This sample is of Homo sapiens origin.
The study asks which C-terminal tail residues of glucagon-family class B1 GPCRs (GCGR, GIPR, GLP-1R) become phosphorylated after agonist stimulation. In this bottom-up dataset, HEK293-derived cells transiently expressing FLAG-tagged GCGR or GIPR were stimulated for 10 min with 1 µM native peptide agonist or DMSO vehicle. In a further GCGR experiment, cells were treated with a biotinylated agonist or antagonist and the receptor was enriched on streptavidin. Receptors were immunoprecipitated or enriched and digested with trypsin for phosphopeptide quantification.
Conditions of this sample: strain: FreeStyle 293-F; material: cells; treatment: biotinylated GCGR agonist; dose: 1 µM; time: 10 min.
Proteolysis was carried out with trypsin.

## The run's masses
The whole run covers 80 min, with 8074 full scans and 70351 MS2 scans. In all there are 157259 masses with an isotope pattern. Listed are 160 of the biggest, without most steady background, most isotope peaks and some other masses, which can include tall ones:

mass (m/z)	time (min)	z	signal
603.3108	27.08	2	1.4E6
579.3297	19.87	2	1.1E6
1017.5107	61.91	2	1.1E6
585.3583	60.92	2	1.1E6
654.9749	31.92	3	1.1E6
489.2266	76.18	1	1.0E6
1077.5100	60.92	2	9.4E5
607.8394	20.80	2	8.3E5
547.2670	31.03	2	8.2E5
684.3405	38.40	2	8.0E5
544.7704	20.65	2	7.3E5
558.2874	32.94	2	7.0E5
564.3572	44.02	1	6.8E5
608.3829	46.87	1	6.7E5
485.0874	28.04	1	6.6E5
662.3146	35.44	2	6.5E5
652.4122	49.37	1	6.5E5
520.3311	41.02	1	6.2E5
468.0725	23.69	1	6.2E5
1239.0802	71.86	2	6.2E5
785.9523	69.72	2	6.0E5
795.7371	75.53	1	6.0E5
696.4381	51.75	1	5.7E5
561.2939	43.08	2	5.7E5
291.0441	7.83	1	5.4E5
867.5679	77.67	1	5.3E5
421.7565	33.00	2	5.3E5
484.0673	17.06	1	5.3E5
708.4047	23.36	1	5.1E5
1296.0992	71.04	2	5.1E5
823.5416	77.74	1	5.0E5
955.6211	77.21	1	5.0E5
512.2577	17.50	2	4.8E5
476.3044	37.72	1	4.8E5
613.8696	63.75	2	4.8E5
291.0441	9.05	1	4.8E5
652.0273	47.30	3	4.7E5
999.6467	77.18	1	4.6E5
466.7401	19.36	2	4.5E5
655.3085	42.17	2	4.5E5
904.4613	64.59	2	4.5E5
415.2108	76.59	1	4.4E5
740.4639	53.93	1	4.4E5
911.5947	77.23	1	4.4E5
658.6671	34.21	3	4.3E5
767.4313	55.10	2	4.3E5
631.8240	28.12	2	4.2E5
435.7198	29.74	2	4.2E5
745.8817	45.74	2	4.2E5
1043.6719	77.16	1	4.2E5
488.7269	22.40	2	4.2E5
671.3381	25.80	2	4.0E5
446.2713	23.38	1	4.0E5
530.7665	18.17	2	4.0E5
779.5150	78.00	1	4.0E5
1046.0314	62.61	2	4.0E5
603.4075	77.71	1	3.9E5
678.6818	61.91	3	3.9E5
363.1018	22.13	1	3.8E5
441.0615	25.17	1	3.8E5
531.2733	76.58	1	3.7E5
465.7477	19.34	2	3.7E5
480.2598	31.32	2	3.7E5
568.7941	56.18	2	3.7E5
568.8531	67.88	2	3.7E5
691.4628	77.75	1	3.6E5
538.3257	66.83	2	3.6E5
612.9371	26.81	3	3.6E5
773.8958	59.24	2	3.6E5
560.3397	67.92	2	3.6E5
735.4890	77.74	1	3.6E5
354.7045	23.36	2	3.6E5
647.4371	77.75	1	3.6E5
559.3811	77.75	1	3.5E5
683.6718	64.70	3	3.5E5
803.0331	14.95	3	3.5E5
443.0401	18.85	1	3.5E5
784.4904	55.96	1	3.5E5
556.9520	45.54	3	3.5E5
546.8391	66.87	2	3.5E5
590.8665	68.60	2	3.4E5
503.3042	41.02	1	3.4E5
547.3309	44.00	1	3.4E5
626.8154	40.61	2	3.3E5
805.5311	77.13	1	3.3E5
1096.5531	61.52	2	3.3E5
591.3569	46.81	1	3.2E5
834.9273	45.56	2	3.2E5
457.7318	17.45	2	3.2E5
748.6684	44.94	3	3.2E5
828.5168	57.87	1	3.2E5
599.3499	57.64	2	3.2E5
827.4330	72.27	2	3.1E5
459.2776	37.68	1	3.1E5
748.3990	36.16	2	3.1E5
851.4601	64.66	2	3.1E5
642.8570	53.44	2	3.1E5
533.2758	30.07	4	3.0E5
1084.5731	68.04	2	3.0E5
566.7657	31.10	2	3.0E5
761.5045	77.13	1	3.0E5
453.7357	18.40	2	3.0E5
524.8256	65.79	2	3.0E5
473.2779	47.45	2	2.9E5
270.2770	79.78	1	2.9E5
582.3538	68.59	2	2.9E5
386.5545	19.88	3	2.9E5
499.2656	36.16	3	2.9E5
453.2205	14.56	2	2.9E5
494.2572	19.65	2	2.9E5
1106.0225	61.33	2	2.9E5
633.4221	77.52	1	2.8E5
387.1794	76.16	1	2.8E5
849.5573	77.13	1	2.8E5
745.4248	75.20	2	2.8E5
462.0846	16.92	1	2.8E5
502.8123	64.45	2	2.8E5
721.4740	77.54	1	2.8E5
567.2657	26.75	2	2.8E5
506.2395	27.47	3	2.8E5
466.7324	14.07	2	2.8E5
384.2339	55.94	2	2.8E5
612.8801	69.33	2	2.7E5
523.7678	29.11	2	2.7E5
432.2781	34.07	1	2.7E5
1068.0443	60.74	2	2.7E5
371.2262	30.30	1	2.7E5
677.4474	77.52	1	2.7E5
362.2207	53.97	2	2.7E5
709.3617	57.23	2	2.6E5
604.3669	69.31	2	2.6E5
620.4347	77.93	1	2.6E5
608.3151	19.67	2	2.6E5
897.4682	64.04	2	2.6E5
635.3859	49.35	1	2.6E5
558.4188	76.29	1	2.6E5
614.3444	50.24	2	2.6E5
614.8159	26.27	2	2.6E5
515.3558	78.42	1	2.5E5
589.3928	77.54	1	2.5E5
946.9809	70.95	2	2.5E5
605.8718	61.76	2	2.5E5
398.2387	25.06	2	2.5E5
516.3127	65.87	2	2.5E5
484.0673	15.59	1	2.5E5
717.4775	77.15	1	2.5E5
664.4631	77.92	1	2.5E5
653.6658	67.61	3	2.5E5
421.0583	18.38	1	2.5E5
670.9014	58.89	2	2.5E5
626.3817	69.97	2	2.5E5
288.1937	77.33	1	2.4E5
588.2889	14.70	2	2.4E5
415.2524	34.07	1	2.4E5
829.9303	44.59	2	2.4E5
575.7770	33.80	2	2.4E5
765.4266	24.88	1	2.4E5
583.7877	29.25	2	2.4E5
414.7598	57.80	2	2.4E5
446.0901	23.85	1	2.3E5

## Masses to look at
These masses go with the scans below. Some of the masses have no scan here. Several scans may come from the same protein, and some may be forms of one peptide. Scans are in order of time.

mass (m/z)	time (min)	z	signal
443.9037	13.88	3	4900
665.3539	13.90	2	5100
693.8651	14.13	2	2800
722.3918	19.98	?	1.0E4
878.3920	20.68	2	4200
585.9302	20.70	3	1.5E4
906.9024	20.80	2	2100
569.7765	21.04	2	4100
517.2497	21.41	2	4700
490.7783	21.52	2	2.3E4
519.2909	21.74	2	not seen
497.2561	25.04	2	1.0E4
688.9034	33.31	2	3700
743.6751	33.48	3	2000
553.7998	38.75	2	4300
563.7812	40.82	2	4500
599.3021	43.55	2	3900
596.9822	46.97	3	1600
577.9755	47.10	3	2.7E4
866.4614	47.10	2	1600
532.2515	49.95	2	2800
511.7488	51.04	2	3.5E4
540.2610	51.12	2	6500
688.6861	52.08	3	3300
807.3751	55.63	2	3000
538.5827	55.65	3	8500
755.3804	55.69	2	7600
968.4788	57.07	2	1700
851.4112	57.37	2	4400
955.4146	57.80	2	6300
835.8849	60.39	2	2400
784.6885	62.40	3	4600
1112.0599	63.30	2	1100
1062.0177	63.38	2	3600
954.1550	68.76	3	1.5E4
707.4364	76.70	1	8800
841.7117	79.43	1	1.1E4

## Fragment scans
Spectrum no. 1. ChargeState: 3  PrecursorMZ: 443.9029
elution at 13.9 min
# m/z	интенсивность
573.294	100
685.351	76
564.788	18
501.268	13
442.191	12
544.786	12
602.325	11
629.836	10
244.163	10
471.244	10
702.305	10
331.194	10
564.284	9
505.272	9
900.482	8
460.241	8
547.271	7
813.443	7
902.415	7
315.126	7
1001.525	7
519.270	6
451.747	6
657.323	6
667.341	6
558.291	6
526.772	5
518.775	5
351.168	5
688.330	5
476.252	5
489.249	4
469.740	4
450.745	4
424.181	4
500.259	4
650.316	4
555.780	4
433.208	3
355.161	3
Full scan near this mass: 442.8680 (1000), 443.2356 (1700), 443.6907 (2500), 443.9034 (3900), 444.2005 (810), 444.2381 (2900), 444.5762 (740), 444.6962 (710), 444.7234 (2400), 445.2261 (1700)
Annotated peaks: [(244.163, "y2 +PK"), (331.194, "y3 +S"), (460.241, "y4 +E"), (685.351, "y6 +PQ"), (813.443, "y7 +K"), (900.482, "y8 +S"), (450.745, "y8++"), (1001.525, "y9 +T"), (501.268, "y9++"), (544.786, "y10++ +S"), (573.294, "y11++ +G"), (629.836, "y12++ +I"), (500.259, "b10++"), (667.341, "y6-H2O"), (564.284, "y11-H2O++"), (355.161, "int PQE"), (442.191, "int PQES")]
Top hit: AIGSTSKPQESPK [0.99]
From: DNA repair protein XRCC1 (XRCC1, P18887)

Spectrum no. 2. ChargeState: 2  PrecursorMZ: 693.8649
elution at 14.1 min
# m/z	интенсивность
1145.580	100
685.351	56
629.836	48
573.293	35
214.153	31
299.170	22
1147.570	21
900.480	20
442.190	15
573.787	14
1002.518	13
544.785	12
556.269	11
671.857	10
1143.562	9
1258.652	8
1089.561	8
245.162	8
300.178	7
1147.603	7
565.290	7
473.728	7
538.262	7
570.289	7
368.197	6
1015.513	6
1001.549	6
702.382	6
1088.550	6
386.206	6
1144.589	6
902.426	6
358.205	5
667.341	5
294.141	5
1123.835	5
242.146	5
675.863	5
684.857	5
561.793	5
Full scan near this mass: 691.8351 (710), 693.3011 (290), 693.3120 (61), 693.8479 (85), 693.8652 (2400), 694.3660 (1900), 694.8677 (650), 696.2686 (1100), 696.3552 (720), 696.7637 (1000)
Relative to scan 1, the neutral mass is about 57.03 Da heavier. The peaks in common include scan 1's y6, y8, y10++, y11++ and y12++.
Annotated peaks: [(685.351, "y6"), (900.480, "y8 +SK"), (1088.550, "y10 +ST"), (544.785, "y10++"), (1145.580, "y11 +G"), (573.293, "y11++"), (1258.652, "y12 +I"), (629.836, "y12++"), (242.146, "b2 +[+57.0215]-AI"), (299.170, "b3 +G"), (386.206, "b4 +S"), (702.382, "b7 +TSK"), (1143.562, "b11"), (570.289, "y5-H2O"), (667.341, "y6-H2O"), (368.197, "b4-H2O"), (556.269, "b6-H2O"), (214.153, "a2"), (684.857, "precursor-H2O++"), (442.190, "int PQES")]
Top hit: [+57.0215]-AIGSTSKPQESPK [0.85]
From: DNA repair protein XRCC1 (XRCC1, P18887)

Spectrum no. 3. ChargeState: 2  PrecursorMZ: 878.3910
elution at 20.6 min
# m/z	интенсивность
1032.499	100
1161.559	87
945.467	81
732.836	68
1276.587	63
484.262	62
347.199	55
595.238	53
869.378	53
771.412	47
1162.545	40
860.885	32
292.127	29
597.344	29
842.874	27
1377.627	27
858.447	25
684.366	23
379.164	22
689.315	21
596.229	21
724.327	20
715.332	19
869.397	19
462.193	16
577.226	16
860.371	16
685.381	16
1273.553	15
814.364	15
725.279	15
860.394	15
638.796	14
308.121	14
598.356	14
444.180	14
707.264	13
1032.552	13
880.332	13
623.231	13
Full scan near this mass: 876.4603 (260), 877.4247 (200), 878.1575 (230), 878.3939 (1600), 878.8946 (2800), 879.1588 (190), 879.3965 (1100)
Annotated peaks: [(347.199, "y3 +ATR"), (484.262, "y4 +H"), (597.344, "y5 +L"), (684.366, "y6 +S"), (771.412, "y7 +S"), (858.447, "y8 +S"), (945.467, "y9 +S"), (1032.499, "y10 +S"), (1161.559, "y11 +E"), (1276.587, "y12 +D"), (638.796, "y12++"), (1377.627, "y13 +T"), (689.315, "y13++"), (732.836, "y14++ +S"), (814.364, "y15++ +Y"), (842.874, "y16++ +G"), (292.127, "b3 +AGY"), (379.164, "b4 +S"), (595.238, "b6 +TD"), (724.327, "y14-NH3++"), (462.193, "b5-H2O"), (577.226, "b6-H2O"), (880.332, "b9-H2O"), (869.378, "precursor-H2O++")]
Top hit: AGYSTDESSSSSLHATR [0.99]
From: RNA-binding protein FXR2 (FXR2, P51116)

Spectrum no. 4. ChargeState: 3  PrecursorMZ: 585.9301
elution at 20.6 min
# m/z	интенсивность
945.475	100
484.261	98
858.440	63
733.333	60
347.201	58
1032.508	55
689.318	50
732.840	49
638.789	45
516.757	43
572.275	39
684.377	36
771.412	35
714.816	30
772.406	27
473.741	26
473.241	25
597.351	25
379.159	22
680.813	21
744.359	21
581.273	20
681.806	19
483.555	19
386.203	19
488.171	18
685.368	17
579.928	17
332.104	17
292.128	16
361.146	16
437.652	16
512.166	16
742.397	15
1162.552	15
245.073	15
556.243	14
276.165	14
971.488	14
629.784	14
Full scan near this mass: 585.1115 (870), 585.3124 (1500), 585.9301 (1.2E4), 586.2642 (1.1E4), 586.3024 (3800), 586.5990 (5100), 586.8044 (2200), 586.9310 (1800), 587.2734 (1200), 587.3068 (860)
The same neutral mass as scan 3, at another charge and at about the same time. The peaks in common include scan 3's y6, y7, y8, y9, y10, y12++, y13++ and y14++.
Annotated peaks: [(276.165, "y2 +TR"), (347.201, "y3 +A"), (484.261, "y4 +H"), (597.351, "y5 +L"), (684.377, "y6 +S"), (771.412, "y7 +S"), (386.203, "y7++"), (858.440, "y8 +S"), (945.475, "y9 +S"), (473.241, "y9++"), (1032.508, "y10 +S"), (516.757, "y10++"), (581.273, "y11++ +E"), (638.789, "y12++ +D"), (689.318, "y13++ +T"), (732.840, "y14++ +S"), (292.128, "b3 +AGY"), (379.159, "b4 +S"), (572.275, "y11-H2O++"), (629.784, "y12-H2O++"), (680.813, "y13-NH3++"), (361.146, "b4-H2O"), (579.928, "precursor-H2O+++"), (473.741, "y9++ 13C")]
Top hit: AGYSTDESSSSSLHATR [0.99]
From: RNA-binding protein FXR2 (FXR2, P51116)

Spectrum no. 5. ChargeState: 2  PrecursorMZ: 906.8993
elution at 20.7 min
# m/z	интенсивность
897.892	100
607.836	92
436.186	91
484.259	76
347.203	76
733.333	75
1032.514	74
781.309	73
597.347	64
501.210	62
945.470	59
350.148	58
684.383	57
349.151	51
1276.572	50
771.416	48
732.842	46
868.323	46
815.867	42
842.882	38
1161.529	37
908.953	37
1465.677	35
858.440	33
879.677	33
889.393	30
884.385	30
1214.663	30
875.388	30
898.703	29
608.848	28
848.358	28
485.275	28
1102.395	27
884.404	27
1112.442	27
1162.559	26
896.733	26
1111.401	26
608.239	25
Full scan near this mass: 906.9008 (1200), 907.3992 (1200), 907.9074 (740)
Relative to scan 4, this peptide measures about 57.02 Da heavier. Shared peaks include that scan's y4, y5, y6, y7, y8, y9, y10 and y14++. Moved by the same mass: scan 4's b3 to 349.151, b4 to 436.186.
Annotated peaks: [(347.203, "y3 +ATR"), (484.259, "y4 +H"), (597.347, "y5 +L"), (684.383, "y6 +S"), (771.416, "y7 +S"), (858.440, "y8 +S"), (945.470, "y9 +S"), (1032.514, "y10 +S"), (1161.529, "y11 +E"), (1276.572, "y12 +D"), (732.842, "y14++ +ST"), (842.882, "y16++ +GY"), (349.151, "b3 +[+57.0215]-AGY"), (436.186, "b4 +S"), (781.309, "b7 +TDE"), (868.323, "b8 +S"), (1111.401, "b11-H2O"), (897.892, "precursor-H2O++")]
Top hit: [+57.0215]-AGYSTDESSSSSLHATR [0.75]
From: RNA-binding protein FXR2 (FXR2, P51116), if the peptide is right

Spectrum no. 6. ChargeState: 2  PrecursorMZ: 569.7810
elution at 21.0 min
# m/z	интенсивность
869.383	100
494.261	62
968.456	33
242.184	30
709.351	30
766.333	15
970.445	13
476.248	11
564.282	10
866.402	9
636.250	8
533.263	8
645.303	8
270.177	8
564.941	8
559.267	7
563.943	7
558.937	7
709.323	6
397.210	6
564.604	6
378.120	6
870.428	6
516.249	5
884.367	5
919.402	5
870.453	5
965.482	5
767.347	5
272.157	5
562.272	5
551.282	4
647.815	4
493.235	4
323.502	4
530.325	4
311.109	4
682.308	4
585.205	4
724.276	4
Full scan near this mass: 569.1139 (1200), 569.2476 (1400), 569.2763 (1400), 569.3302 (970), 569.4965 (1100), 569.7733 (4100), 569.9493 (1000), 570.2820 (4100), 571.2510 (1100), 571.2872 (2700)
Annotated peaks: [(397.210, "y3 +YSK"), (494.261, "y4 +P"), (709.351, "y6 +SQ"), (869.383, "y7 +C[+57.0215]"), (968.456, "y8 +V"), (645.303, "b5"), (476.248, "y4-H2O"), (242.184, "a2")]
Top hit: [+57.0215]-IVC[+57.0215]SQPYSK [0.85]
From: DNA repair protein XRCC1 (XRCC1, P18887)

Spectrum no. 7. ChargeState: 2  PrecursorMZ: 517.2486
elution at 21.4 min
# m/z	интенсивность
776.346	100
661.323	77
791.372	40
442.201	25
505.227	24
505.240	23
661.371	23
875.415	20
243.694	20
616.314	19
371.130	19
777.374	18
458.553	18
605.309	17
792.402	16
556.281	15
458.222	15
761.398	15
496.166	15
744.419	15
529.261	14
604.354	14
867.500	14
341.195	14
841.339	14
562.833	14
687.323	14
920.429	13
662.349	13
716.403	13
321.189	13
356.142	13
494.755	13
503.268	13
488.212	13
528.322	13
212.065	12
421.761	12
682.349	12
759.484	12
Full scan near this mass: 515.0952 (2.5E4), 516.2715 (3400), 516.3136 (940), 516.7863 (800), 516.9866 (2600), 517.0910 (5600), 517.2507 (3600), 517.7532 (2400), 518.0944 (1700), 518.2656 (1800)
Annotated peaks: [(505.240, "y4"), (661.323, "y6 +GV"), (776.346, "y7 +D"), (529.261, "b5"), (488.212, "y4-NH3")]
Top hit: [+57.0215]-SLDGVTNDR [0.40]
From: 7-dehydrocholesterol reductase (DHCR7, Q9UBM7), if the peptide is right

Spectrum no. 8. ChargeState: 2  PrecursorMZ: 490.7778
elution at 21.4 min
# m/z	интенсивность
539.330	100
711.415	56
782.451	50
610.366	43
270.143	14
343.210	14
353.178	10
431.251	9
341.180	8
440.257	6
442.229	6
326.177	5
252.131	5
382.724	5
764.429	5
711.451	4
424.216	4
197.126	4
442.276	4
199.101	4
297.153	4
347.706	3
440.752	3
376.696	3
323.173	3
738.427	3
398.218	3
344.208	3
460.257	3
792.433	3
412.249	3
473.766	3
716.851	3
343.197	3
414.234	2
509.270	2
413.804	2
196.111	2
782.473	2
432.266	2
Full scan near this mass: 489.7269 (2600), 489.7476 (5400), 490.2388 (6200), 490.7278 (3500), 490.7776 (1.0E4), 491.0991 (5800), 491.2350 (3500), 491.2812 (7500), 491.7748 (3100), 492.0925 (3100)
Annotated peaks: [(343.210, "y3 +PAR"), (442.276, "y4 +V"), (539.330, "y5 +P"), (610.366, "y6 +A"), (711.415, "y7 +T"), (782.451, "y8 +A"), (440.257, "y9++ +P"), (270.143, "b3 +TPA"), (442.229, "b5 +TA"), (382.724, "y8-H2O++"), (431.251, "y9-H2O++"), (252.131, "b3-H2O"), (353.178, "b4-H2O"), (424.216, "b5-H2O"), (414.234, "a5"), (197.126, "int PV"), (341.180, "int PATA")]
Top hit: TPATAPVPAR [0.99]
From: DNA repair protein XRCC1 (XRCC1, P18887)

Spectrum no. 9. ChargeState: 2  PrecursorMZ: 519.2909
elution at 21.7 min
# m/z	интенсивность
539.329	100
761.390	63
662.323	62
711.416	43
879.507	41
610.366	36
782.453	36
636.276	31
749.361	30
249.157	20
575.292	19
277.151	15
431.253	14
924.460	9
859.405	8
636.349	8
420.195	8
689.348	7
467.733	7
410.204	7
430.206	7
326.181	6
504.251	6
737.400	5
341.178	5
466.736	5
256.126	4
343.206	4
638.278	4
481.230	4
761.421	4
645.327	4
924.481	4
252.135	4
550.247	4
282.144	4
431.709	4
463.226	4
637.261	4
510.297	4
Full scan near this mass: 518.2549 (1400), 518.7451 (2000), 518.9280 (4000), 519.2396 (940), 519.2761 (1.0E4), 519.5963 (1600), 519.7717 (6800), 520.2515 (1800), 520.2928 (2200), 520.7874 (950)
Against scan 8, this peptide measures about 57.03 Da heavier. Shared peaks include scan 8's y3, y5, y6, y7 and y8.
Annotated peaks: [(343.206, "y3 +PAR"), (539.329, "y5 +PV"), (610.366, "y6 +A"), (711.416, "y7 +T"), (782.453, "y8 +A"), (879.507, "y9 +P"), (256.126, "b2 +[+57.0215]-TP"), (326.181, "y3-NH3"), (431.253, "y9-H2O++"), (410.204, "b4-H2O")]
Top hit: [+57.0215]-TPATAPVPAR [0.80]
From: DNA repair protein XRCC1 (XRCC1, P18887), if the peptide is right

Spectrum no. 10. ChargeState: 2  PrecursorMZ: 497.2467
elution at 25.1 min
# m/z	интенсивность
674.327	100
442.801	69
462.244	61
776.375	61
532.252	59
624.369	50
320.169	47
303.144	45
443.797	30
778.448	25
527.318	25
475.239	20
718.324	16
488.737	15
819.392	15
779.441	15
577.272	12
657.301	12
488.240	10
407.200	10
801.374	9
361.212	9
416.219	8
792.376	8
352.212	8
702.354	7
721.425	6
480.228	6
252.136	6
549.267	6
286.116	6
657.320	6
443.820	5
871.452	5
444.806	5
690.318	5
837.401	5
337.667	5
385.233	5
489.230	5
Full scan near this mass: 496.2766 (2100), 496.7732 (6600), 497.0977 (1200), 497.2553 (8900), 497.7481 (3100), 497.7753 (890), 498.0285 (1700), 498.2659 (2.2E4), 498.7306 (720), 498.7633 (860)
Annotated peaks: [(462.244, "y3 +WTR"), (577.272, "y4 +D"), (674.327, "y5 +P"), (337.667, "y5++"), (320.169, "b2 +YR"), (532.252, "b4 +PD"), (718.324, "b5 +W"), (819.392, "b6 +T"), (657.301, "y5-NH3"), (407.200, "y6-NH3++"), (303.144, "b2-NH3"), (801.374, "b6-H2O"), (488.240, "precursor-H2O++"), (488.737, "precursor-NH3++")]
Top hit: YRPDWTR [0.99]
From: DNA repair protein XRCC1 (XRCC1, P18887)

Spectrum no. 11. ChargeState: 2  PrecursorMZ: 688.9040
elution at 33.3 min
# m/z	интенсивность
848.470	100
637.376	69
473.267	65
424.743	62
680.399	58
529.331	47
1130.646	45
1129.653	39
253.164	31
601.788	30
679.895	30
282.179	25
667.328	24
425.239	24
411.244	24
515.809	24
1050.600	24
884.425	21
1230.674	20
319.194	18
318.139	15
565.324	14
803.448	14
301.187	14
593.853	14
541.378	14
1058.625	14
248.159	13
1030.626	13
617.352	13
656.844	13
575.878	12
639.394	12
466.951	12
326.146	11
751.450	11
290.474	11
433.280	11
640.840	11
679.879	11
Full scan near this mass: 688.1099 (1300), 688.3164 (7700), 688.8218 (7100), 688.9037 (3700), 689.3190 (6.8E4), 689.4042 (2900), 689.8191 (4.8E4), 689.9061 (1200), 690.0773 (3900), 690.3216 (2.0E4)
Annotated peaks: [(248.159, "y2 +TK"), (319.194, "y3 +A"), (529.331, "y5 +PL"), (1050.600, "y10"), (637.376, "b5"), (848.470, "b7 +PN"), (424.743, "b7++"), (473.267, "b8++ +P"), (1058.625, "b9 +L"), (1129.653, "b10 +A"), (565.324, "b10++"), (1230.674, "b11 +T"), (301.187, "y3-H2O"), (679.895, "precursor-H2O++"), (680.399, "precursor-NH3++"), (282.179, "int PLA"), (326.146, "int NPN")]
Top hit: [+57.0215]-LRPVNPNPLATK [0.55]
From: RNA-binding protein FXR2 (FXR2, P51116), if the peptide is right

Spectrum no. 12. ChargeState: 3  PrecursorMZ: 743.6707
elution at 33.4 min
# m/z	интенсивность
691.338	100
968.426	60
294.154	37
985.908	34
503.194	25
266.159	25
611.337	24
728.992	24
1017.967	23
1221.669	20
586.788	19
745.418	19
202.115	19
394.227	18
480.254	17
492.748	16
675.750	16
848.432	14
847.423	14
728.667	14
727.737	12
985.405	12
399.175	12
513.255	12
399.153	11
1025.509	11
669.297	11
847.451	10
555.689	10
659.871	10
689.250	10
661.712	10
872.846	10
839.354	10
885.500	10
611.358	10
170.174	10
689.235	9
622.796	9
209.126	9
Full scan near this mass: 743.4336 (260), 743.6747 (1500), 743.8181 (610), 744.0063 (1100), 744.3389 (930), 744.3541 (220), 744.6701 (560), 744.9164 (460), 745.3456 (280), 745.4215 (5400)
Annotated peaks: [(847.423, "y7"), (492.748, "y8++ +H"), (586.788, "y10++ +ST"), (968.426, "y17++"), (1017.967, "y18++ +V"), (294.154, "b2 +H[+57.0215]V"), (480.254, "b4 +VS"), (985.405, "b17++"), (266.159, "a2"), (848.432, "y7 13C")]
Top hit: H[+57.0215]VVSC[+57.0215]SSQDSTHC[+57.0215]AENLLK [0.25]; else [+57.0215]-HVVSC[+57.0215]SSQDSTHC[+57.0215]AENLLK [0.15]
From: DNA repair protein XRCC1 (XRCC1, P18887), if the peptide is right

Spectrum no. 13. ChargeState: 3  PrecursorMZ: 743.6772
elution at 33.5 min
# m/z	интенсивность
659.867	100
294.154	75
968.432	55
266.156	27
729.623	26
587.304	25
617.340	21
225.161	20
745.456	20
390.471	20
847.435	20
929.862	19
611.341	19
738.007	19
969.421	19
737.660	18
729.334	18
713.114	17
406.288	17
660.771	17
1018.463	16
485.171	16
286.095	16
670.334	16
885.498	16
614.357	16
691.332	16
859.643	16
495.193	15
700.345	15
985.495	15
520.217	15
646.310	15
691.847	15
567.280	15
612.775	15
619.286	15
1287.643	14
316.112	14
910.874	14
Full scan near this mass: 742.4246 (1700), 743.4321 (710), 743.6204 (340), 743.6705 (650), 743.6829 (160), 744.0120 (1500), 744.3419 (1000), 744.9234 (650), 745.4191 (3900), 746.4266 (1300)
Annotated peaks: [(847.435, "y7"), (968.432, "y17++"), (294.154, "b2 +H[+57.0215]V"), (520.217, "b9-H2O++"), (266.156, "a2"), (737.660, "precursor-H2O+++"), (738.007, "precursor-NH3+++")]
Top hit: H[+57.0215]VVSC[+57.0215]SSQDSTHC[+57.0215]AENLLK [0.20]; else [+57.0215]-HVVSC[+57.0215]SSQDSTHC[+57.0215]AENLLK [0.15]
From: DNA repair protein XRCC1 (XRCC1, P18887), if the peptide is right

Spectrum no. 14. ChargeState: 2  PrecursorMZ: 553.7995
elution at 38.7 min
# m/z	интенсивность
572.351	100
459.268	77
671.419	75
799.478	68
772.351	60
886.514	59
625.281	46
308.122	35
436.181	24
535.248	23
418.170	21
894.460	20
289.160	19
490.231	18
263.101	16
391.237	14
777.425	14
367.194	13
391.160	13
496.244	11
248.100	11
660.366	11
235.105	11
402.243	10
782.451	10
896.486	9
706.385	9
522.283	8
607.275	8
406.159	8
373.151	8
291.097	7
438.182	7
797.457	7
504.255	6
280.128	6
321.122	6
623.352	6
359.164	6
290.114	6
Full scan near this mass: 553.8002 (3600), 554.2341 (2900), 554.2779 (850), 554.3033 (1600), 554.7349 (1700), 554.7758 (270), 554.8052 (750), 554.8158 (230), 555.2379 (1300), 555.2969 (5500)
Annotated peaks: [(289.160, "y3 +GGR"), (402.243, "y4 +L"), (459.268, "y5 +G"), (572.351, "y6 +L"), (671.419, "y7 +V"), (799.478, "y8 +Q"), (886.514, "y9 +S"), (308.122, "b2 +[+57.0215]-YS"), (436.181, "b3 +Q"), (535.248, "b4 +V"), (782.451, "y8-NH3"), (290.114, "b2-H2O"), (418.170, "b3-H2O"), (280.128, "a2")]
Top hit: [+57.0215]-YSQVLGLGGR [0.85]
From: DNA repair protein XRCC1 (XRCC1, P18887)

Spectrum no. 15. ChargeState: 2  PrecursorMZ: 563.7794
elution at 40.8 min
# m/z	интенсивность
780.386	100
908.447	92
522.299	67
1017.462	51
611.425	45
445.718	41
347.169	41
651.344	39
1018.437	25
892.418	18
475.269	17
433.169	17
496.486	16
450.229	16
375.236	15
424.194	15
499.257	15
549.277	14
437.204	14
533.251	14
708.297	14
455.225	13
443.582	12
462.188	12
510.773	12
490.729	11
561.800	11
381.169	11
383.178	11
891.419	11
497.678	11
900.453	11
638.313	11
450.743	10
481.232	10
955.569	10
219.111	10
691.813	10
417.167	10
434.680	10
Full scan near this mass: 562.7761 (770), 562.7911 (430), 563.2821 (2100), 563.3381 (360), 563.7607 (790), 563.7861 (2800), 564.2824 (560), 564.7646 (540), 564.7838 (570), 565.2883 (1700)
Annotated peaks: [(375.236, "y3 +TVR"), (522.299, "y4 +F"), (651.344, "y5 +E"), (780.386, "y6 +E"), (908.447, "y7 +Q"), (219.111, "b2 +AF"), (347.169, "b3 +Q"), (891.419, "y7-NH3"), (445.718, "y7-H2O++")]
Top hit: AFQEEFTVR [0.99]
From: RNA-binding protein FXR2 (FXR2, P51116)

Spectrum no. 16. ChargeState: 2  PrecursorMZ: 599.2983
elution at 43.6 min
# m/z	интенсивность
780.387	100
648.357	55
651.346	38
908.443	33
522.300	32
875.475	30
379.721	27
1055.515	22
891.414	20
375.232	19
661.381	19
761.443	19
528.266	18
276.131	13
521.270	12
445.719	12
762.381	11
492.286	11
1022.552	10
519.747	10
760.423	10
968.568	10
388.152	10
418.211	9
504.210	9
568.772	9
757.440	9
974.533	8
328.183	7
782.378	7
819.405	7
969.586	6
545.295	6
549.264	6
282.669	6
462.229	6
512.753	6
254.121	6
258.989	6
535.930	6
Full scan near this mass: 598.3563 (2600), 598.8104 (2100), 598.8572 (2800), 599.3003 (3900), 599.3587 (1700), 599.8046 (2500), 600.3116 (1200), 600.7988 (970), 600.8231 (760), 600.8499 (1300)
Against scan 15, the neutral mass is about 71.04 Da heavier. The peaks in common include scan 15's y3, y4, y5, y6 and y7. Moved by the same mass: scan 15's b3 to 418.211 (b4 here).
Annotated peaks: [(375.232, "y3 +TVR"), (522.300, "y4 +F"), (651.346, "y5 +E"), (780.387, "y6 +E"), (908.443, "y7 +Q"), (1055.515, "y8 +F"), (528.266, "y8++"), (418.211, "b4"), (762.381, "y6-H2O"), (891.414, "y7-NH3"), (445.719, "y7-H2O++"), (519.747, "y8-NH3++")]
Top hit: AAFQEEFTVR [0.99]
From: RNA-binding protein FXR2 (FXR2, P51116)

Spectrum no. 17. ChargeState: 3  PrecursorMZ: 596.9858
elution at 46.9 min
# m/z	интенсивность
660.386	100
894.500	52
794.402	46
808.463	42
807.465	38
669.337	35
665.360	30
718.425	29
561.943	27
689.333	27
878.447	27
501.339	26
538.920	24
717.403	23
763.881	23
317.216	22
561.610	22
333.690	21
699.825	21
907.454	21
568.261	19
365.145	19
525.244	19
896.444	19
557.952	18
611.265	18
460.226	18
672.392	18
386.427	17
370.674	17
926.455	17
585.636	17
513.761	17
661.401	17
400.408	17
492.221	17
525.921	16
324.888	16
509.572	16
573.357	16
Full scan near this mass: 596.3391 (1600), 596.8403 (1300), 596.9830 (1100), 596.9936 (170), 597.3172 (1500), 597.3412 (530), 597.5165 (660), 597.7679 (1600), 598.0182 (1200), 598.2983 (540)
Annotated peaks: [(573.357, "y5"), (660.386, "y6 +S"), (807.465, "y7 +F"), (894.500, "y8 +S"), (665.360, "b6"), (794.402, "b7 +E"), (699.825, "b13-H2O++"), (611.265, "int PAPDET")]
Top hit: [+57.0215]-VKPAPDETSFSEALLK [0.35]
From: Interleukin enhancer-binding factor 2 (ILF2, Q12905), if the peptide is right

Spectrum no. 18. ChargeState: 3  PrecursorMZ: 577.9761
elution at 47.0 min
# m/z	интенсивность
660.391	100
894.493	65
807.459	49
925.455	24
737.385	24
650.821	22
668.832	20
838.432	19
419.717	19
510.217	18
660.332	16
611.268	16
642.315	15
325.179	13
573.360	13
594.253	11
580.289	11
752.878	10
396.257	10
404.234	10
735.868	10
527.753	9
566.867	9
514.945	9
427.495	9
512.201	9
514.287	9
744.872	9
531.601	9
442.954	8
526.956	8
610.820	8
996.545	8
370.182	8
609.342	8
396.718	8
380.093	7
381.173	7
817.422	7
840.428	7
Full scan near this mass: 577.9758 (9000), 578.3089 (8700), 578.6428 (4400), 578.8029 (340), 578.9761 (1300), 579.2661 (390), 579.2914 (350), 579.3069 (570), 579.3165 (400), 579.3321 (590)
Annotated peaks: [(573.360, "y5"), (660.391, "y6 +S"), (807.459, "y7 +F"), (404.234, "y7++"), (894.493, "y8 +S"), (668.832, "y12++"), (752.878, "y14++ +PA"), (396.257, "b4"), (737.385, "b7 +PDE"), (838.432, "b8 +T"), (419.717, "b8++"), (925.455, "b9 +S"), (580.289, "b11++ +FS"), (660.332, "y12-NH3++"), (381.173, "int PAPD"), (510.217, "int PAPDE"), (611.268, "int PAPDET")]
Top hit: VKPAPDETSFSEALLK [0.90]
From: Interleukin enhancer-binding factor 2 (ILF2, Q12905)

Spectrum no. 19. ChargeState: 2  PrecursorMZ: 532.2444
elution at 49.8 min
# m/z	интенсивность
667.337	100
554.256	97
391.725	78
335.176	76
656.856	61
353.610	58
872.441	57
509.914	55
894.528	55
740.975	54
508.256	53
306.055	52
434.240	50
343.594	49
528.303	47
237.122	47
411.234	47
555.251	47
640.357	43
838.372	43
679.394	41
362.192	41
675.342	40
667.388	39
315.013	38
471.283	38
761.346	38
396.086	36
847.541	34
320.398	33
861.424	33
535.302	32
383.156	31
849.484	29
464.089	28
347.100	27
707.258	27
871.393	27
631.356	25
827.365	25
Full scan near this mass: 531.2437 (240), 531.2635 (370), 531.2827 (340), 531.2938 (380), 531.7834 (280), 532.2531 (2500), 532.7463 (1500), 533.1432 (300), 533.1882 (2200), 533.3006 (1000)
Annotated peaks: [(237.122, "y2 +AF"), (861.424, "y7"), (554.256, "b5"), (667.337, "b6 +I"), (827.365, "b7 +C[+57.0215]")]
Top hit: DSTHLIC[+57.0215]AF [0.95]
From: DNA repair protein XRCC1 (XRCC1, P18887)

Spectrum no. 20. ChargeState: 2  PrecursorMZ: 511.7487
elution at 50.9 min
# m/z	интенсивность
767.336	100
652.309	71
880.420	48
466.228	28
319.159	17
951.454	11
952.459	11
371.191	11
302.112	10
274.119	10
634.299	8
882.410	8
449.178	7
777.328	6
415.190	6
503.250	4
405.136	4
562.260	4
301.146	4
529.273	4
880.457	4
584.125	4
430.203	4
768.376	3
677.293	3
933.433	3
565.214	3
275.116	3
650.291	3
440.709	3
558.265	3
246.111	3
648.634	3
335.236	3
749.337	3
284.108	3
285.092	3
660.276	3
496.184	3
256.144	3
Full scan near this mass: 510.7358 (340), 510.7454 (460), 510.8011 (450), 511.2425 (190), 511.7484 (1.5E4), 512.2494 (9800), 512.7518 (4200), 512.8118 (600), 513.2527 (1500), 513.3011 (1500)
Annotated peaks: [(319.159, "y3 +DGK"), (466.228, "y4 +F"), (652.309, "y5 +W"), (767.336, "y6 +D"), (880.420, "y7 +I"), (440.709, "y7++"), (951.454, "y8 +A"), (371.191, "b4"), (301.146, "y3-H2O"), (634.299, "y5-H2O"), (749.337, "y6-H2O"), (933.433, "y8-H2O"), (274.119, "int DW-CO"), (302.112, "int DW"), (449.178, "int DWF"), (562.260, "int IDWF"), (952.459, "y8 13C")]
Top hit: AAIDWFDGK [0.99]
From: RNA-binding protein FUS (FUS, P35637) (or a close relative)

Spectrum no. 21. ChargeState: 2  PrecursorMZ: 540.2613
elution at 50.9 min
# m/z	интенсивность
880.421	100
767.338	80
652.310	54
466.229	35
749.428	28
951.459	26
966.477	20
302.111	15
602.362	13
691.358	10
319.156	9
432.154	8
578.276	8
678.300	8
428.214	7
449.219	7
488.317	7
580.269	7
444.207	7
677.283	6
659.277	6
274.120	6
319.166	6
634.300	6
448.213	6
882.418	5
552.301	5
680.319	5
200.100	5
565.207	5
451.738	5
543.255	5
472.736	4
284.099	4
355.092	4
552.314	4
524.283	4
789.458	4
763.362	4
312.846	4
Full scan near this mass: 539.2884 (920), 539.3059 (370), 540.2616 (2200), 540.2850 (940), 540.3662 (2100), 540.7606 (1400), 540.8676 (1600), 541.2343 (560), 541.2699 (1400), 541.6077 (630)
Relative to scan 20, this peptide measures about 57.03 Da heavier. Recurring here: scan 20's y3, y4, y5, y6, y7 and y8. Shifted by that mass: scan 20's b4 to 428.214.
Annotated peaks: [(319.166, "y3 +DGK"), (466.229, "y4 +F"), (652.310, "y5 +W"), (767.338, "y6 +D"), (880.421, "y7 +I"), (951.459, "y8 +A"), (200.100, "b2 +[+57.0215]-AA"), (428.214, "b4 +ID"), (634.300, "y5-H2O"), (274.120, "int DW-CO"), (302.111, "int DW")]
Top hit: [+57.0215]-AAIDWFDGK [0.90]
From: RNA-binding protein FUS (FUS, P35637) (or a close relative)

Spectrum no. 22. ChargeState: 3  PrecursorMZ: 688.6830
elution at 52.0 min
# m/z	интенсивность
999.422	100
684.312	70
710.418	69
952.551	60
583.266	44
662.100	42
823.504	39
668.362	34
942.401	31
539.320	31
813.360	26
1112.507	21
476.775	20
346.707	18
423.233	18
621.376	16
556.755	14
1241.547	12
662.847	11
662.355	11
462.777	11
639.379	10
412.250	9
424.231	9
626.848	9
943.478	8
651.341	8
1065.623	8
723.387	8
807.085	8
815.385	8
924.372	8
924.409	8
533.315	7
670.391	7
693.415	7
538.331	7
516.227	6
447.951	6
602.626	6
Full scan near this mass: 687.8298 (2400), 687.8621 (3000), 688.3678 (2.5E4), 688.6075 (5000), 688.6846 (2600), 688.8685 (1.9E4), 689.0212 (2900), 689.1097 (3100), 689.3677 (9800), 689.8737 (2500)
Annotated peaks: [(423.233, "y3 +TFR"), (583.266, "y4 +C[+57.0215]"), (684.312, "y5 +T"), (813.360, "y6 +E"), (942.401, "y7 +E"), (999.422, "y8 +G"), (1112.507, "y9 +L"), (556.755, "y9++"), (1241.547, "y10 +E"), (538.331, "b5"), (639.379, "b6 +T"), (710.418, "b7 +A"), (823.504, "b8 +I"), (412.250, "b8++"), (952.551, "b9 +E"), (476.775, "b9++"), (1065.623, "b10 +L"), (533.315, "b10++"), (924.372, "y7-H2O"), (621.376, "b6-H2O"), (346.707, "b7-H2O++"), (539.320, "int PGVTAI")]
Top hit: [+57.0215]-KVPGVTAIELGEETC[+57.0215]TFR [0.50]
From: RNA-binding protein FXR2 (FXR2, P51116), if the peptide is right

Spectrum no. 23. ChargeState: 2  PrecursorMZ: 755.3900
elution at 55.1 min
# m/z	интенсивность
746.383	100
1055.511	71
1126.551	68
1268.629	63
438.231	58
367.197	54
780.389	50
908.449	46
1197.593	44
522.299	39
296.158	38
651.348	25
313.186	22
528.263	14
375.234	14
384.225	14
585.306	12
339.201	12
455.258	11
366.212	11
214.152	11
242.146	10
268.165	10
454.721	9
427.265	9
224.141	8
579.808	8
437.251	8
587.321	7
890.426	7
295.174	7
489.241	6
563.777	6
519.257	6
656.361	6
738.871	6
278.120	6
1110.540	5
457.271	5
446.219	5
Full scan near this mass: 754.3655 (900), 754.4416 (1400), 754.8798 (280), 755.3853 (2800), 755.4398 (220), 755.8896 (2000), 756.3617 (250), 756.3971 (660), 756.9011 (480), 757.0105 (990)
Relative to scan 16, this peptide measures about 312.18 Da heavier. Recurring here: that scan's y3, y4, y5, y6, y7, y8 and y8++.
Annotated peaks: [(375.234, "y3 +TVR"), (522.299, "y4 +F"), (651.348, "y5 +E"), (780.389, "y6 +E"), (908.449, "y7 +Q"), (454.721, "y7++"), (1055.511, "y8 +F"), (528.263, "y8++"), (1126.551, "y9 +A"), (563.777, "y9++"), (1197.593, "y10 +A"), (1268.629, "y11 +A"), (242.146, "b2 +QL"), (313.186, "b3 +A"), (384.225, "b4 +A"), (455.258, "b5 +A"), (890.426, "y7-H2O"), (446.219, "y7-NH3++"), (519.257, "y8-H2O++"), (224.141, "b2-H2O"), (295.174, "b3-H2O"), (296.158, "b3-NH3"), (366.212, "b4-H2O"), (367.197, "b4-NH3"), (437.251, "b5-H2O"), (438.231, "b5-NH3"), (585.306, "b6-NH3"), (214.152, "a2"), (427.265, "a5"), (746.383, "precursor-H2O++")]
Top hit: QLAAAFQEEFTVR [0.99]
From: RNA-binding protein FXR2 (FXR2, P51116)

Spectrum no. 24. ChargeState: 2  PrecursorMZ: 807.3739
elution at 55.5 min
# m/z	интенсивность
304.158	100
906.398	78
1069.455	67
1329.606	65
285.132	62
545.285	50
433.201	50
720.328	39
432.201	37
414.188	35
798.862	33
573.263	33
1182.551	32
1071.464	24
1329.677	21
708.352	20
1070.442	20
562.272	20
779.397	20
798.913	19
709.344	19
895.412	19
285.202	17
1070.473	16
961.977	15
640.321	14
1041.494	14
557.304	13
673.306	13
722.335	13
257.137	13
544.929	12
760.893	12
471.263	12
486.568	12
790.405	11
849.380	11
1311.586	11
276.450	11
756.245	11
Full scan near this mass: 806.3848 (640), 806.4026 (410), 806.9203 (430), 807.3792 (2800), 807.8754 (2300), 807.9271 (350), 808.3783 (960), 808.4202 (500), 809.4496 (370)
Annotated peaks: [(304.158, "y2 +ER"), (573.263, "y5 +PGD"), (720.328, "y6 +F"), (849.380, "y7 +E"), (906.398, "y8 +G"), (1069.455, "y9 +Y"), (1182.551, "y10 +L"), (1329.606, "y11 +F"), (285.132, "b2 +HF"), (432.201, "b3 +F"), (545.285, "b4 +L"), (708.352, "b5 +Y"), (1041.494, "b8 +GEF"), (1311.586, "y11-H2O"), (414.188, "b3-H2O"), (257.137, "a2"), (798.862, "precursor-NH3++")]
Top hit: HFFLYGEFPGDER [0.99]
From: DNA repair protein XRCC1 (XRCC1, P18887)

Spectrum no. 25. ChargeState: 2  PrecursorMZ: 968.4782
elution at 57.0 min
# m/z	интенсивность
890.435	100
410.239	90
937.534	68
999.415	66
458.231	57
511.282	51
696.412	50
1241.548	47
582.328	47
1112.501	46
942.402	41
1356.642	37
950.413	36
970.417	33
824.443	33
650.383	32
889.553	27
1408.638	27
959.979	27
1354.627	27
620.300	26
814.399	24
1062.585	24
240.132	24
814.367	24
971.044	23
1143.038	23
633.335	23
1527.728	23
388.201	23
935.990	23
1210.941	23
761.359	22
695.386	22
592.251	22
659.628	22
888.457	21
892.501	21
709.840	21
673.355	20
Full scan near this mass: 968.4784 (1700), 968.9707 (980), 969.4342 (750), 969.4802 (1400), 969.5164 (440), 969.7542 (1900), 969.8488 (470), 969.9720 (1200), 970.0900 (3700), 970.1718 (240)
Annotated peaks: [(942.402, "y7"), (999.415, "y8 +G"), (1112.501, "y9 +L"), (1241.548, "y10 +E"), (1354.627, "y11 +I"), (890.435, "y16++"), (410.239, "b4"), (511.282, "b5 +T"), (582.328, "b6 +A"), (824.443, "b8 +IE"), (937.534, "b9 +L"), (1408.638, "y12-NH3"), (959.979, "precursor-NH3++")]
Top hit: [+57.0215]-VPGVTAIELGEETC[+57.0215]TFR [0.90]
From: RNA-binding protein FXR2 (FXR2, P51116)

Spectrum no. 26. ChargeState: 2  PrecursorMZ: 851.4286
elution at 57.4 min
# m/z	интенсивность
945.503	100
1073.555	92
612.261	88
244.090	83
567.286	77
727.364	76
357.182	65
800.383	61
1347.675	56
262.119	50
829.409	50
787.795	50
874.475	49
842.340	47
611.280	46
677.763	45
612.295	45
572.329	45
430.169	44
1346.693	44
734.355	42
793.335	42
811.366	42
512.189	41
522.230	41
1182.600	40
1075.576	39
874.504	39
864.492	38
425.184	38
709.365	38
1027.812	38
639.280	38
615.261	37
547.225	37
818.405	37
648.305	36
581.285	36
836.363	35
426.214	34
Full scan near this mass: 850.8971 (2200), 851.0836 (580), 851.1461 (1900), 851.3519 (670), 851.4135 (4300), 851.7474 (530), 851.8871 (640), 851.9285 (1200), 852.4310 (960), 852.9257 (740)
Annotated peaks: [(648.305, "y5"), (874.475, "y7 +LL"), (945.503, "y8 +A"), (1073.555, "y9 +Q"), (244.090, "b2 +EN"), (357.182, "b3 +I"), (611.280, "b6-H2O"), (612.261, "b6-NH3"), (811.366, "b8-NH3")]
Top hit: ENISNAQALLEYHLS [0.80]
From: RNA-binding protein FXR2 (FXR2, P51116), if the peptide is right

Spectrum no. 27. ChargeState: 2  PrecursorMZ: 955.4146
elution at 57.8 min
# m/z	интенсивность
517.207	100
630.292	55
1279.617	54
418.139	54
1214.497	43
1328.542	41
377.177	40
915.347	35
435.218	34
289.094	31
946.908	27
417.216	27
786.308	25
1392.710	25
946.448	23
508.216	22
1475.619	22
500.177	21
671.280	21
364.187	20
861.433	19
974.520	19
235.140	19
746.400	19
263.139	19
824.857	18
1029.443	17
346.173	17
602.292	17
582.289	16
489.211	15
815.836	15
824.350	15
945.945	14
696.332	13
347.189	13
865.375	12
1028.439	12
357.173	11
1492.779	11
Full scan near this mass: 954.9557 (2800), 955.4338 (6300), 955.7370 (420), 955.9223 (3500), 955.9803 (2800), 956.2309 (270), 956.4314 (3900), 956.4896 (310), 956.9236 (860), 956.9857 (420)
Annotated peaks: [(377.177, "y3 +SDR"), (508.216, "y4 +M"), (671.280, "y5 +Y"), (786.308, "y6 +D"), (915.347, "y7 +E"), (1028.439, "y8 +L"), (1214.497, "y10 +GE"), (1328.542, "y11 +N"), (1475.619, "y12 +F"), (824.350, "y14++ +TA"), (263.139, "b2 +YV"), (364.187, "b3 +T"), (435.218, "b4 +A"), (582.289, "b5 +F"), (696.332, "b6 +N"), (815.836, "y14-NH3++"), (346.173, "b3-H2O"), (417.216, "b4-H2O"), (865.375, "b8-NH3"), (235.140, "a2"), (946.908, "precursor-NH3++"), (824.857, "y14++ 13C")]
Top hit: YVTAFNGELEDYMSDR [0.99]
From: DNA repair protein XRCC1 (XRCC1, P18887)

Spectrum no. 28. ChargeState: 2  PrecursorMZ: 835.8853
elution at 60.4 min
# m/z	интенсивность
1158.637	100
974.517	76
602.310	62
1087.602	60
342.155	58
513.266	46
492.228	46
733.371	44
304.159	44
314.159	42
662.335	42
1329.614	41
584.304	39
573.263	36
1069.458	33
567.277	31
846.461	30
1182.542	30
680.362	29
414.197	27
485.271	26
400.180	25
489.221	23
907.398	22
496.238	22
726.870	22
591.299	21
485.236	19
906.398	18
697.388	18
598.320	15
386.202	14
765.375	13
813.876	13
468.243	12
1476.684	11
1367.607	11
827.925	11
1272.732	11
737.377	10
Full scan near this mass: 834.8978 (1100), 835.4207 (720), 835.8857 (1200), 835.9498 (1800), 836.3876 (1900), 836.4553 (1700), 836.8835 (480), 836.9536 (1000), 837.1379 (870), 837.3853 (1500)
Compared with scan 24, the neutral mass is about 57.02 Da heavier. The peaks in common include that scan's y2, y5, y8, y9, y10 and y11. Moved by the same mass: scan 24's b2 to 342.155, b3 to 489.221, b4 to 602.310, b5 to 765.375.
Annotated peaks: [(304.159, "y2 +ER"), (573.263, "y5 +PGD"), (906.398, "y8 +GEF"), (1069.458, "y9 +Y"), (1182.542, "y10 +L"), (1329.614, "y11 +F"), (1476.684, "y12 +F"), (342.155, "b2 +H[+57.0215]F"), (489.221, "b3 +F"), (602.310, "b4 +L"), (765.375, "b5 +Y"), (1367.607, "b11"), (584.304, "b4-H2O"), (314.159, "a2"), (737.377, "a5")]
Top hit: H[+57.0215]FFLYGEFPGDER [0.75]; else [+57.0215]-HFFLYGEFPGDER [0.15]
From: DNA repair protein XRCC1 (XRCC1, P18887)

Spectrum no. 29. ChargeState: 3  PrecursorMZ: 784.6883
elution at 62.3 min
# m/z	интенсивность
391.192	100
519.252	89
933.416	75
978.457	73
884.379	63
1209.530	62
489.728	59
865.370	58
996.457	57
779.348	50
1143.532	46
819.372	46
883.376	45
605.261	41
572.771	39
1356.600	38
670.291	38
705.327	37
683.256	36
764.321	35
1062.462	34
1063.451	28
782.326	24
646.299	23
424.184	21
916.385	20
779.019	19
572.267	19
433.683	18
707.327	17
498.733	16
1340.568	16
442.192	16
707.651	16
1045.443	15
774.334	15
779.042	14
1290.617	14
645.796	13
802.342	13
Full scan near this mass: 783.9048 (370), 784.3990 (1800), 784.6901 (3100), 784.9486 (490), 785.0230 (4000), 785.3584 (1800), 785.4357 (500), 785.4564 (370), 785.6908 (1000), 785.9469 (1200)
Annotated peaks: [(391.192, "y3 +SER"), (519.252, "y4 +Q"), (705.327, "y5 +W"), (819.372, "y6 +N"), (933.416, "y7 +N"), (1062.462, "y8 +E"), (1209.530, "y9 +F"), (605.261, "y9++"), (1356.600, "y10 +F"), (683.256, "b6"), (782.326, "b7 +V"), (883.376, "b8 +T"), (442.192, "b8++"), (996.457, "b9 +I"), (498.733, "b9++"), (1143.532, "b10 +F"), (572.267, "b10++"), (1290.617, "b11 +F"), (645.796, "b11++"), (802.342, "y6-NH3"), (916.385, "y7-NH3"), (1045.443, "y8-NH3"), (670.291, "y10-NH3++"), (764.321, "b7-H2O"), (865.370, "b8-H2O"), (978.457, "b9-H2O"), (489.728, "b9-H2O++"), (779.019, "precursor-NH3+++"), (424.184, "int FFE"), (779.348, "precursor-NH3+++ 13C")]
Top hit: DVHEDSVTIFFENNWQSER [0.99]
From: RNA-binding protein FXR2 (FXR2, P51116)

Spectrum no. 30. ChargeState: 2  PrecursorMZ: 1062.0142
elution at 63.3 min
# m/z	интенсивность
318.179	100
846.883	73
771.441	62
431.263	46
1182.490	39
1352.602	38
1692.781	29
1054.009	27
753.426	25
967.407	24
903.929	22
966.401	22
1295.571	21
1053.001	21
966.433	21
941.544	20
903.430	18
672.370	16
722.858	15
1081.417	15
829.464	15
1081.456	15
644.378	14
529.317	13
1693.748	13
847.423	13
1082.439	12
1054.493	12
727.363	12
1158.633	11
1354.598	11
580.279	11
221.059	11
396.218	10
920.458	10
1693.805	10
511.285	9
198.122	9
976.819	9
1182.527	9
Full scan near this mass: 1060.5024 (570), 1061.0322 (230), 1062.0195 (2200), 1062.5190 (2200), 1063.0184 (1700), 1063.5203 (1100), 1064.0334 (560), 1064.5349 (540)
Annotated peaks: [(580.279, "y5"), (966.401, "y8 +PC[+57.0215]E"), (1081.456, "y9 +D"), (1182.490, "y10 +T"), (1295.571, "y11 +I"), (1352.602, "y12 +G"), (1692.781, "y16"), (846.883, "y16++"), (903.430, "y17++ +L"), (318.179, "b3 +GLF"), (431.263, "b4 +L"), (672.370, "b7 +PGS"), (771.441, "b8 +V"), (941.544, "b10 +GI"), (753.426, "b8-H2O"), (644.378, "a7"), (1053.001, "precursor-H2O++"), (511.285, "int PGSVGI"), (903.929, "y17++ 13C"), (967.407, "y8 13C")]
Top hit: GLFLPGSVGITDPC[+57.0215]ESGNFR [0.90]
From: Interleukin enhancer-binding factor 2 (ILF2, Q12905)

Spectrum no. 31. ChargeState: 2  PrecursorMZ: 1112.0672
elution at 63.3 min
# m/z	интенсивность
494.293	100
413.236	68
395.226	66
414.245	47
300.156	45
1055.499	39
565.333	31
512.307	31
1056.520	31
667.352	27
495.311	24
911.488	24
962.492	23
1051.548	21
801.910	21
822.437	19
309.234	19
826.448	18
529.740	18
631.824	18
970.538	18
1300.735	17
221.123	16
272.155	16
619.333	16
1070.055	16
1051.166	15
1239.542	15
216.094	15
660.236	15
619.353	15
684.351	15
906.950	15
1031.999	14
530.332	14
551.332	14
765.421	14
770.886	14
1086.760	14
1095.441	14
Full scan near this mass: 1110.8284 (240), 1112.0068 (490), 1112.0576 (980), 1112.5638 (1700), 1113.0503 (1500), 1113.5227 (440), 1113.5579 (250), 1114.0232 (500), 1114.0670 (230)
Annotated peaks: [(494.293, "y4"), (565.333, "y5 +A"), (1055.499, "y9"), (962.492, "y18++"), (300.156, "b2 +[+57.0215]-EI"), (413.236, "b3 +L"), (512.307, "b4 +V"), (684.351, "b6 +GD"), (395.226, "b3-H2O"), (765.421, "b7-H2O"), (822.437, "b8-H2O"), (1051.548, "b10-H2O")]
Top hit: [+57.0215]-EILVGDVGQTVDDPYATFVK [0.40]
From: Cofilin-1 (CFL1, P23528), if the peptide is right

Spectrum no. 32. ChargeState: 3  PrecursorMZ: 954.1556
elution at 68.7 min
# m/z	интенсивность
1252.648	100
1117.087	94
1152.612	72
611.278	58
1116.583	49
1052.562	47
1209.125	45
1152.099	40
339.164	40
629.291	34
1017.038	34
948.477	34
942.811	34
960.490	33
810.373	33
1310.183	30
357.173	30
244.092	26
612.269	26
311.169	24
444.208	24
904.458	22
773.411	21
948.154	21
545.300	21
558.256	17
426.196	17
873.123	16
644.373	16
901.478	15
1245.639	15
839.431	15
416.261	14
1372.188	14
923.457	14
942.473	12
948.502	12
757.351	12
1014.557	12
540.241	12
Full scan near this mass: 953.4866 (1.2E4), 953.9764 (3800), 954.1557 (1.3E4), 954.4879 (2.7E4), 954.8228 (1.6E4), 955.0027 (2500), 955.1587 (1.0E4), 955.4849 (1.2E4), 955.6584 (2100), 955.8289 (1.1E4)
Annotated peaks: [(416.261, "y3 +QLR"), (545.300, "y4 +E"), (644.373, "y5 +V"), (773.411, "y6 +E"), (901.478, "y7 +Q"), (1014.557, "y8 +L"), (839.431, "y13++"), (960.490, "y15++ +LE"), (1017.038, "y16++ +L"), (1052.562, "y17++ +A"), (1116.583, "y18++ +Q"), (1152.099, "y19++ +A"), (1209.125, "y20++ +N"), (1252.648, "y21++ +S"), (873.123, "y22+++ +I"), (244.092, "b2 +EN"), (357.173, "b3 +I"), (444.208, "b4 +S"), (558.256, "b5 +N"), (629.291, "b6 +A"), (757.351, "b7 +Q"), (339.164, "b3-H2O"), (426.196, "b4-H2O"), (540.241, "b5-H2O"), (611.278, "b6-H2O"), (612.269, "b6-NH3"), (810.373, "b8-H2O"), (923.457, "b9-H2O"), (948.154, "precursor-H2O+++"), (948.477, "precursor-NH3+++"), (1117.087, "y18++ 13C")]
Top hit: ENISNAQALLEYHLSYLQEVEQLR [0.99]
From: RNA-binding protein FXR2 (FXR2, P51116)

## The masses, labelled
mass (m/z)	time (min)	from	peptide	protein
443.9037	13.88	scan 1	AIGSTSKPQESPK	XRCC1
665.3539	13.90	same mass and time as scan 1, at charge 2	AIGSTSKPQESPK	XRCC1
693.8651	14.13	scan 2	[+57.0215]-AIGSTSKPQESPK	XRCC1
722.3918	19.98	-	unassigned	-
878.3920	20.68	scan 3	AGYSTDESSSSSLHATR	FXR2
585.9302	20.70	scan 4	AGYSTDESSSSSLHATR	FXR2
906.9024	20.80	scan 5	[+57.0215]-AGYSTDESSSSSLHATR (uncertain)	FXR2, if the peptide is right
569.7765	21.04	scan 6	[+57.0215]-IVC[+57.0215]SQPYSK	XRCC1
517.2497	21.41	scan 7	[+57.0215]-SLDGVTNDR (only a guess)	DHCR7, if the peptide is right
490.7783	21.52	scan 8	TPATAPVPAR	XRCC1
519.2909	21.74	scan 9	[+57.0215]-TPATAPVPAR (uncertain)	XRCC1, if the peptide is right
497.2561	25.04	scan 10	YRPDWTR	XRCC1
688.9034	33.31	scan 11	[+57.0215]-LRPVNPNPLATK (uncertain)	FXR2, if the peptide is right
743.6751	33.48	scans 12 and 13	H[+57.0215]VVSC[+57.0215]SSQDSTHC[+57.0215]AENLLK (only a guess)	XRCC1, if the peptide is right
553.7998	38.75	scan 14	[+57.0215]-YSQVLGLGGR	XRCC1
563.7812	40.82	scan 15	AFQEEFTVR	FXR2
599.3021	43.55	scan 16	AAFQEEFTVR	FXR2
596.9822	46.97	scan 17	[+57.0215]-VKPAPDETSFSEALLK (only a guess)	ILF2, if the peptide is right
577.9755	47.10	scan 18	VKPAPDETSFSEALLK	ILF2
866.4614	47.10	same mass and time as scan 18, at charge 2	VKPAPDETSFSEALLK	ILF2
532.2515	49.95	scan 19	DSTHLIC[+57.0215]AF	XRCC1
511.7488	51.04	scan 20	AAIDWFDGK	FUS (or a close relative)
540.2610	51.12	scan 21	[+57.0215]-AAIDWFDGK	FUS (or a close relative)
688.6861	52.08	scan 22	[+57.0215]-KVPGVTAIELGEETC[+57.0215]TFR (uncertain)	FXR2, if the peptide is right
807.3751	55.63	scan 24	HFFLYGEFPGDER	XRCC1
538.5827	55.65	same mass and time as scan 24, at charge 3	HFFLYGEFPGDER	XRCC1
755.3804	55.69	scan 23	QLAAAFQEEFTVR	FXR2
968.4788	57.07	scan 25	[+57.0215]-VPGVTAIELGEETC[+57.0215]TFR	FXR2
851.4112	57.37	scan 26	ENISNAQALLEYHLS (uncertain)	FXR2, if the peptide is right
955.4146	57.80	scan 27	YVTAFNGELEDYMSDR	XRCC1
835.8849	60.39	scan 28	H[+57.0215]FFLYGEFPGDER (site uncertain)	XRCC1
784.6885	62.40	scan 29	DVHEDSVTIFFENNWQSER	FXR2
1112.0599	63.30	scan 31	[+57.0215]-EILVGDVGQTVDDPYATFVK (only a guess)	CFL1, if the peptide is right
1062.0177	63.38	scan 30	GLFLPGSVGITDPC[+57.0215]ESGNFR	ILF2
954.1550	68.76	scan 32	ENISNAQALLEYHLSYLQEVEQLR	FXR2
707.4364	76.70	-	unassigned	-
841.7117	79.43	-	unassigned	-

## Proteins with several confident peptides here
- Scans 1, 2, 6, 8, 10, 14, 19, 24, 27 and 28: 8 peptides of DNA repair protein XRCC1 (XRCC1, P18887). These scans cover residues 130-138, 231-243, 281-290, 349-364, 370-379, 547-559 and 565-580 of its 633 residues. Scans 9, 12 and 13 may belong here too.
- Scans 3, 4, 15, 16, 23, 25, 29 and 32: 7 peptides of RNA-binding protein FXR2 (FXR2, P51116). These scans cover residues 32-50, 224-236, 257-273, 352-375 and 407-423 of its 673 residues. Scans 5, 11, 22 and 26 may belong here too.
- Scans 18 and 30: 2 peptides of Interleukin enhancer-binding factor 2 (ILF2, Q12905). These scans cover residues 44-59 and 278-297 of its 390 residues. Scan 17 may belong here too.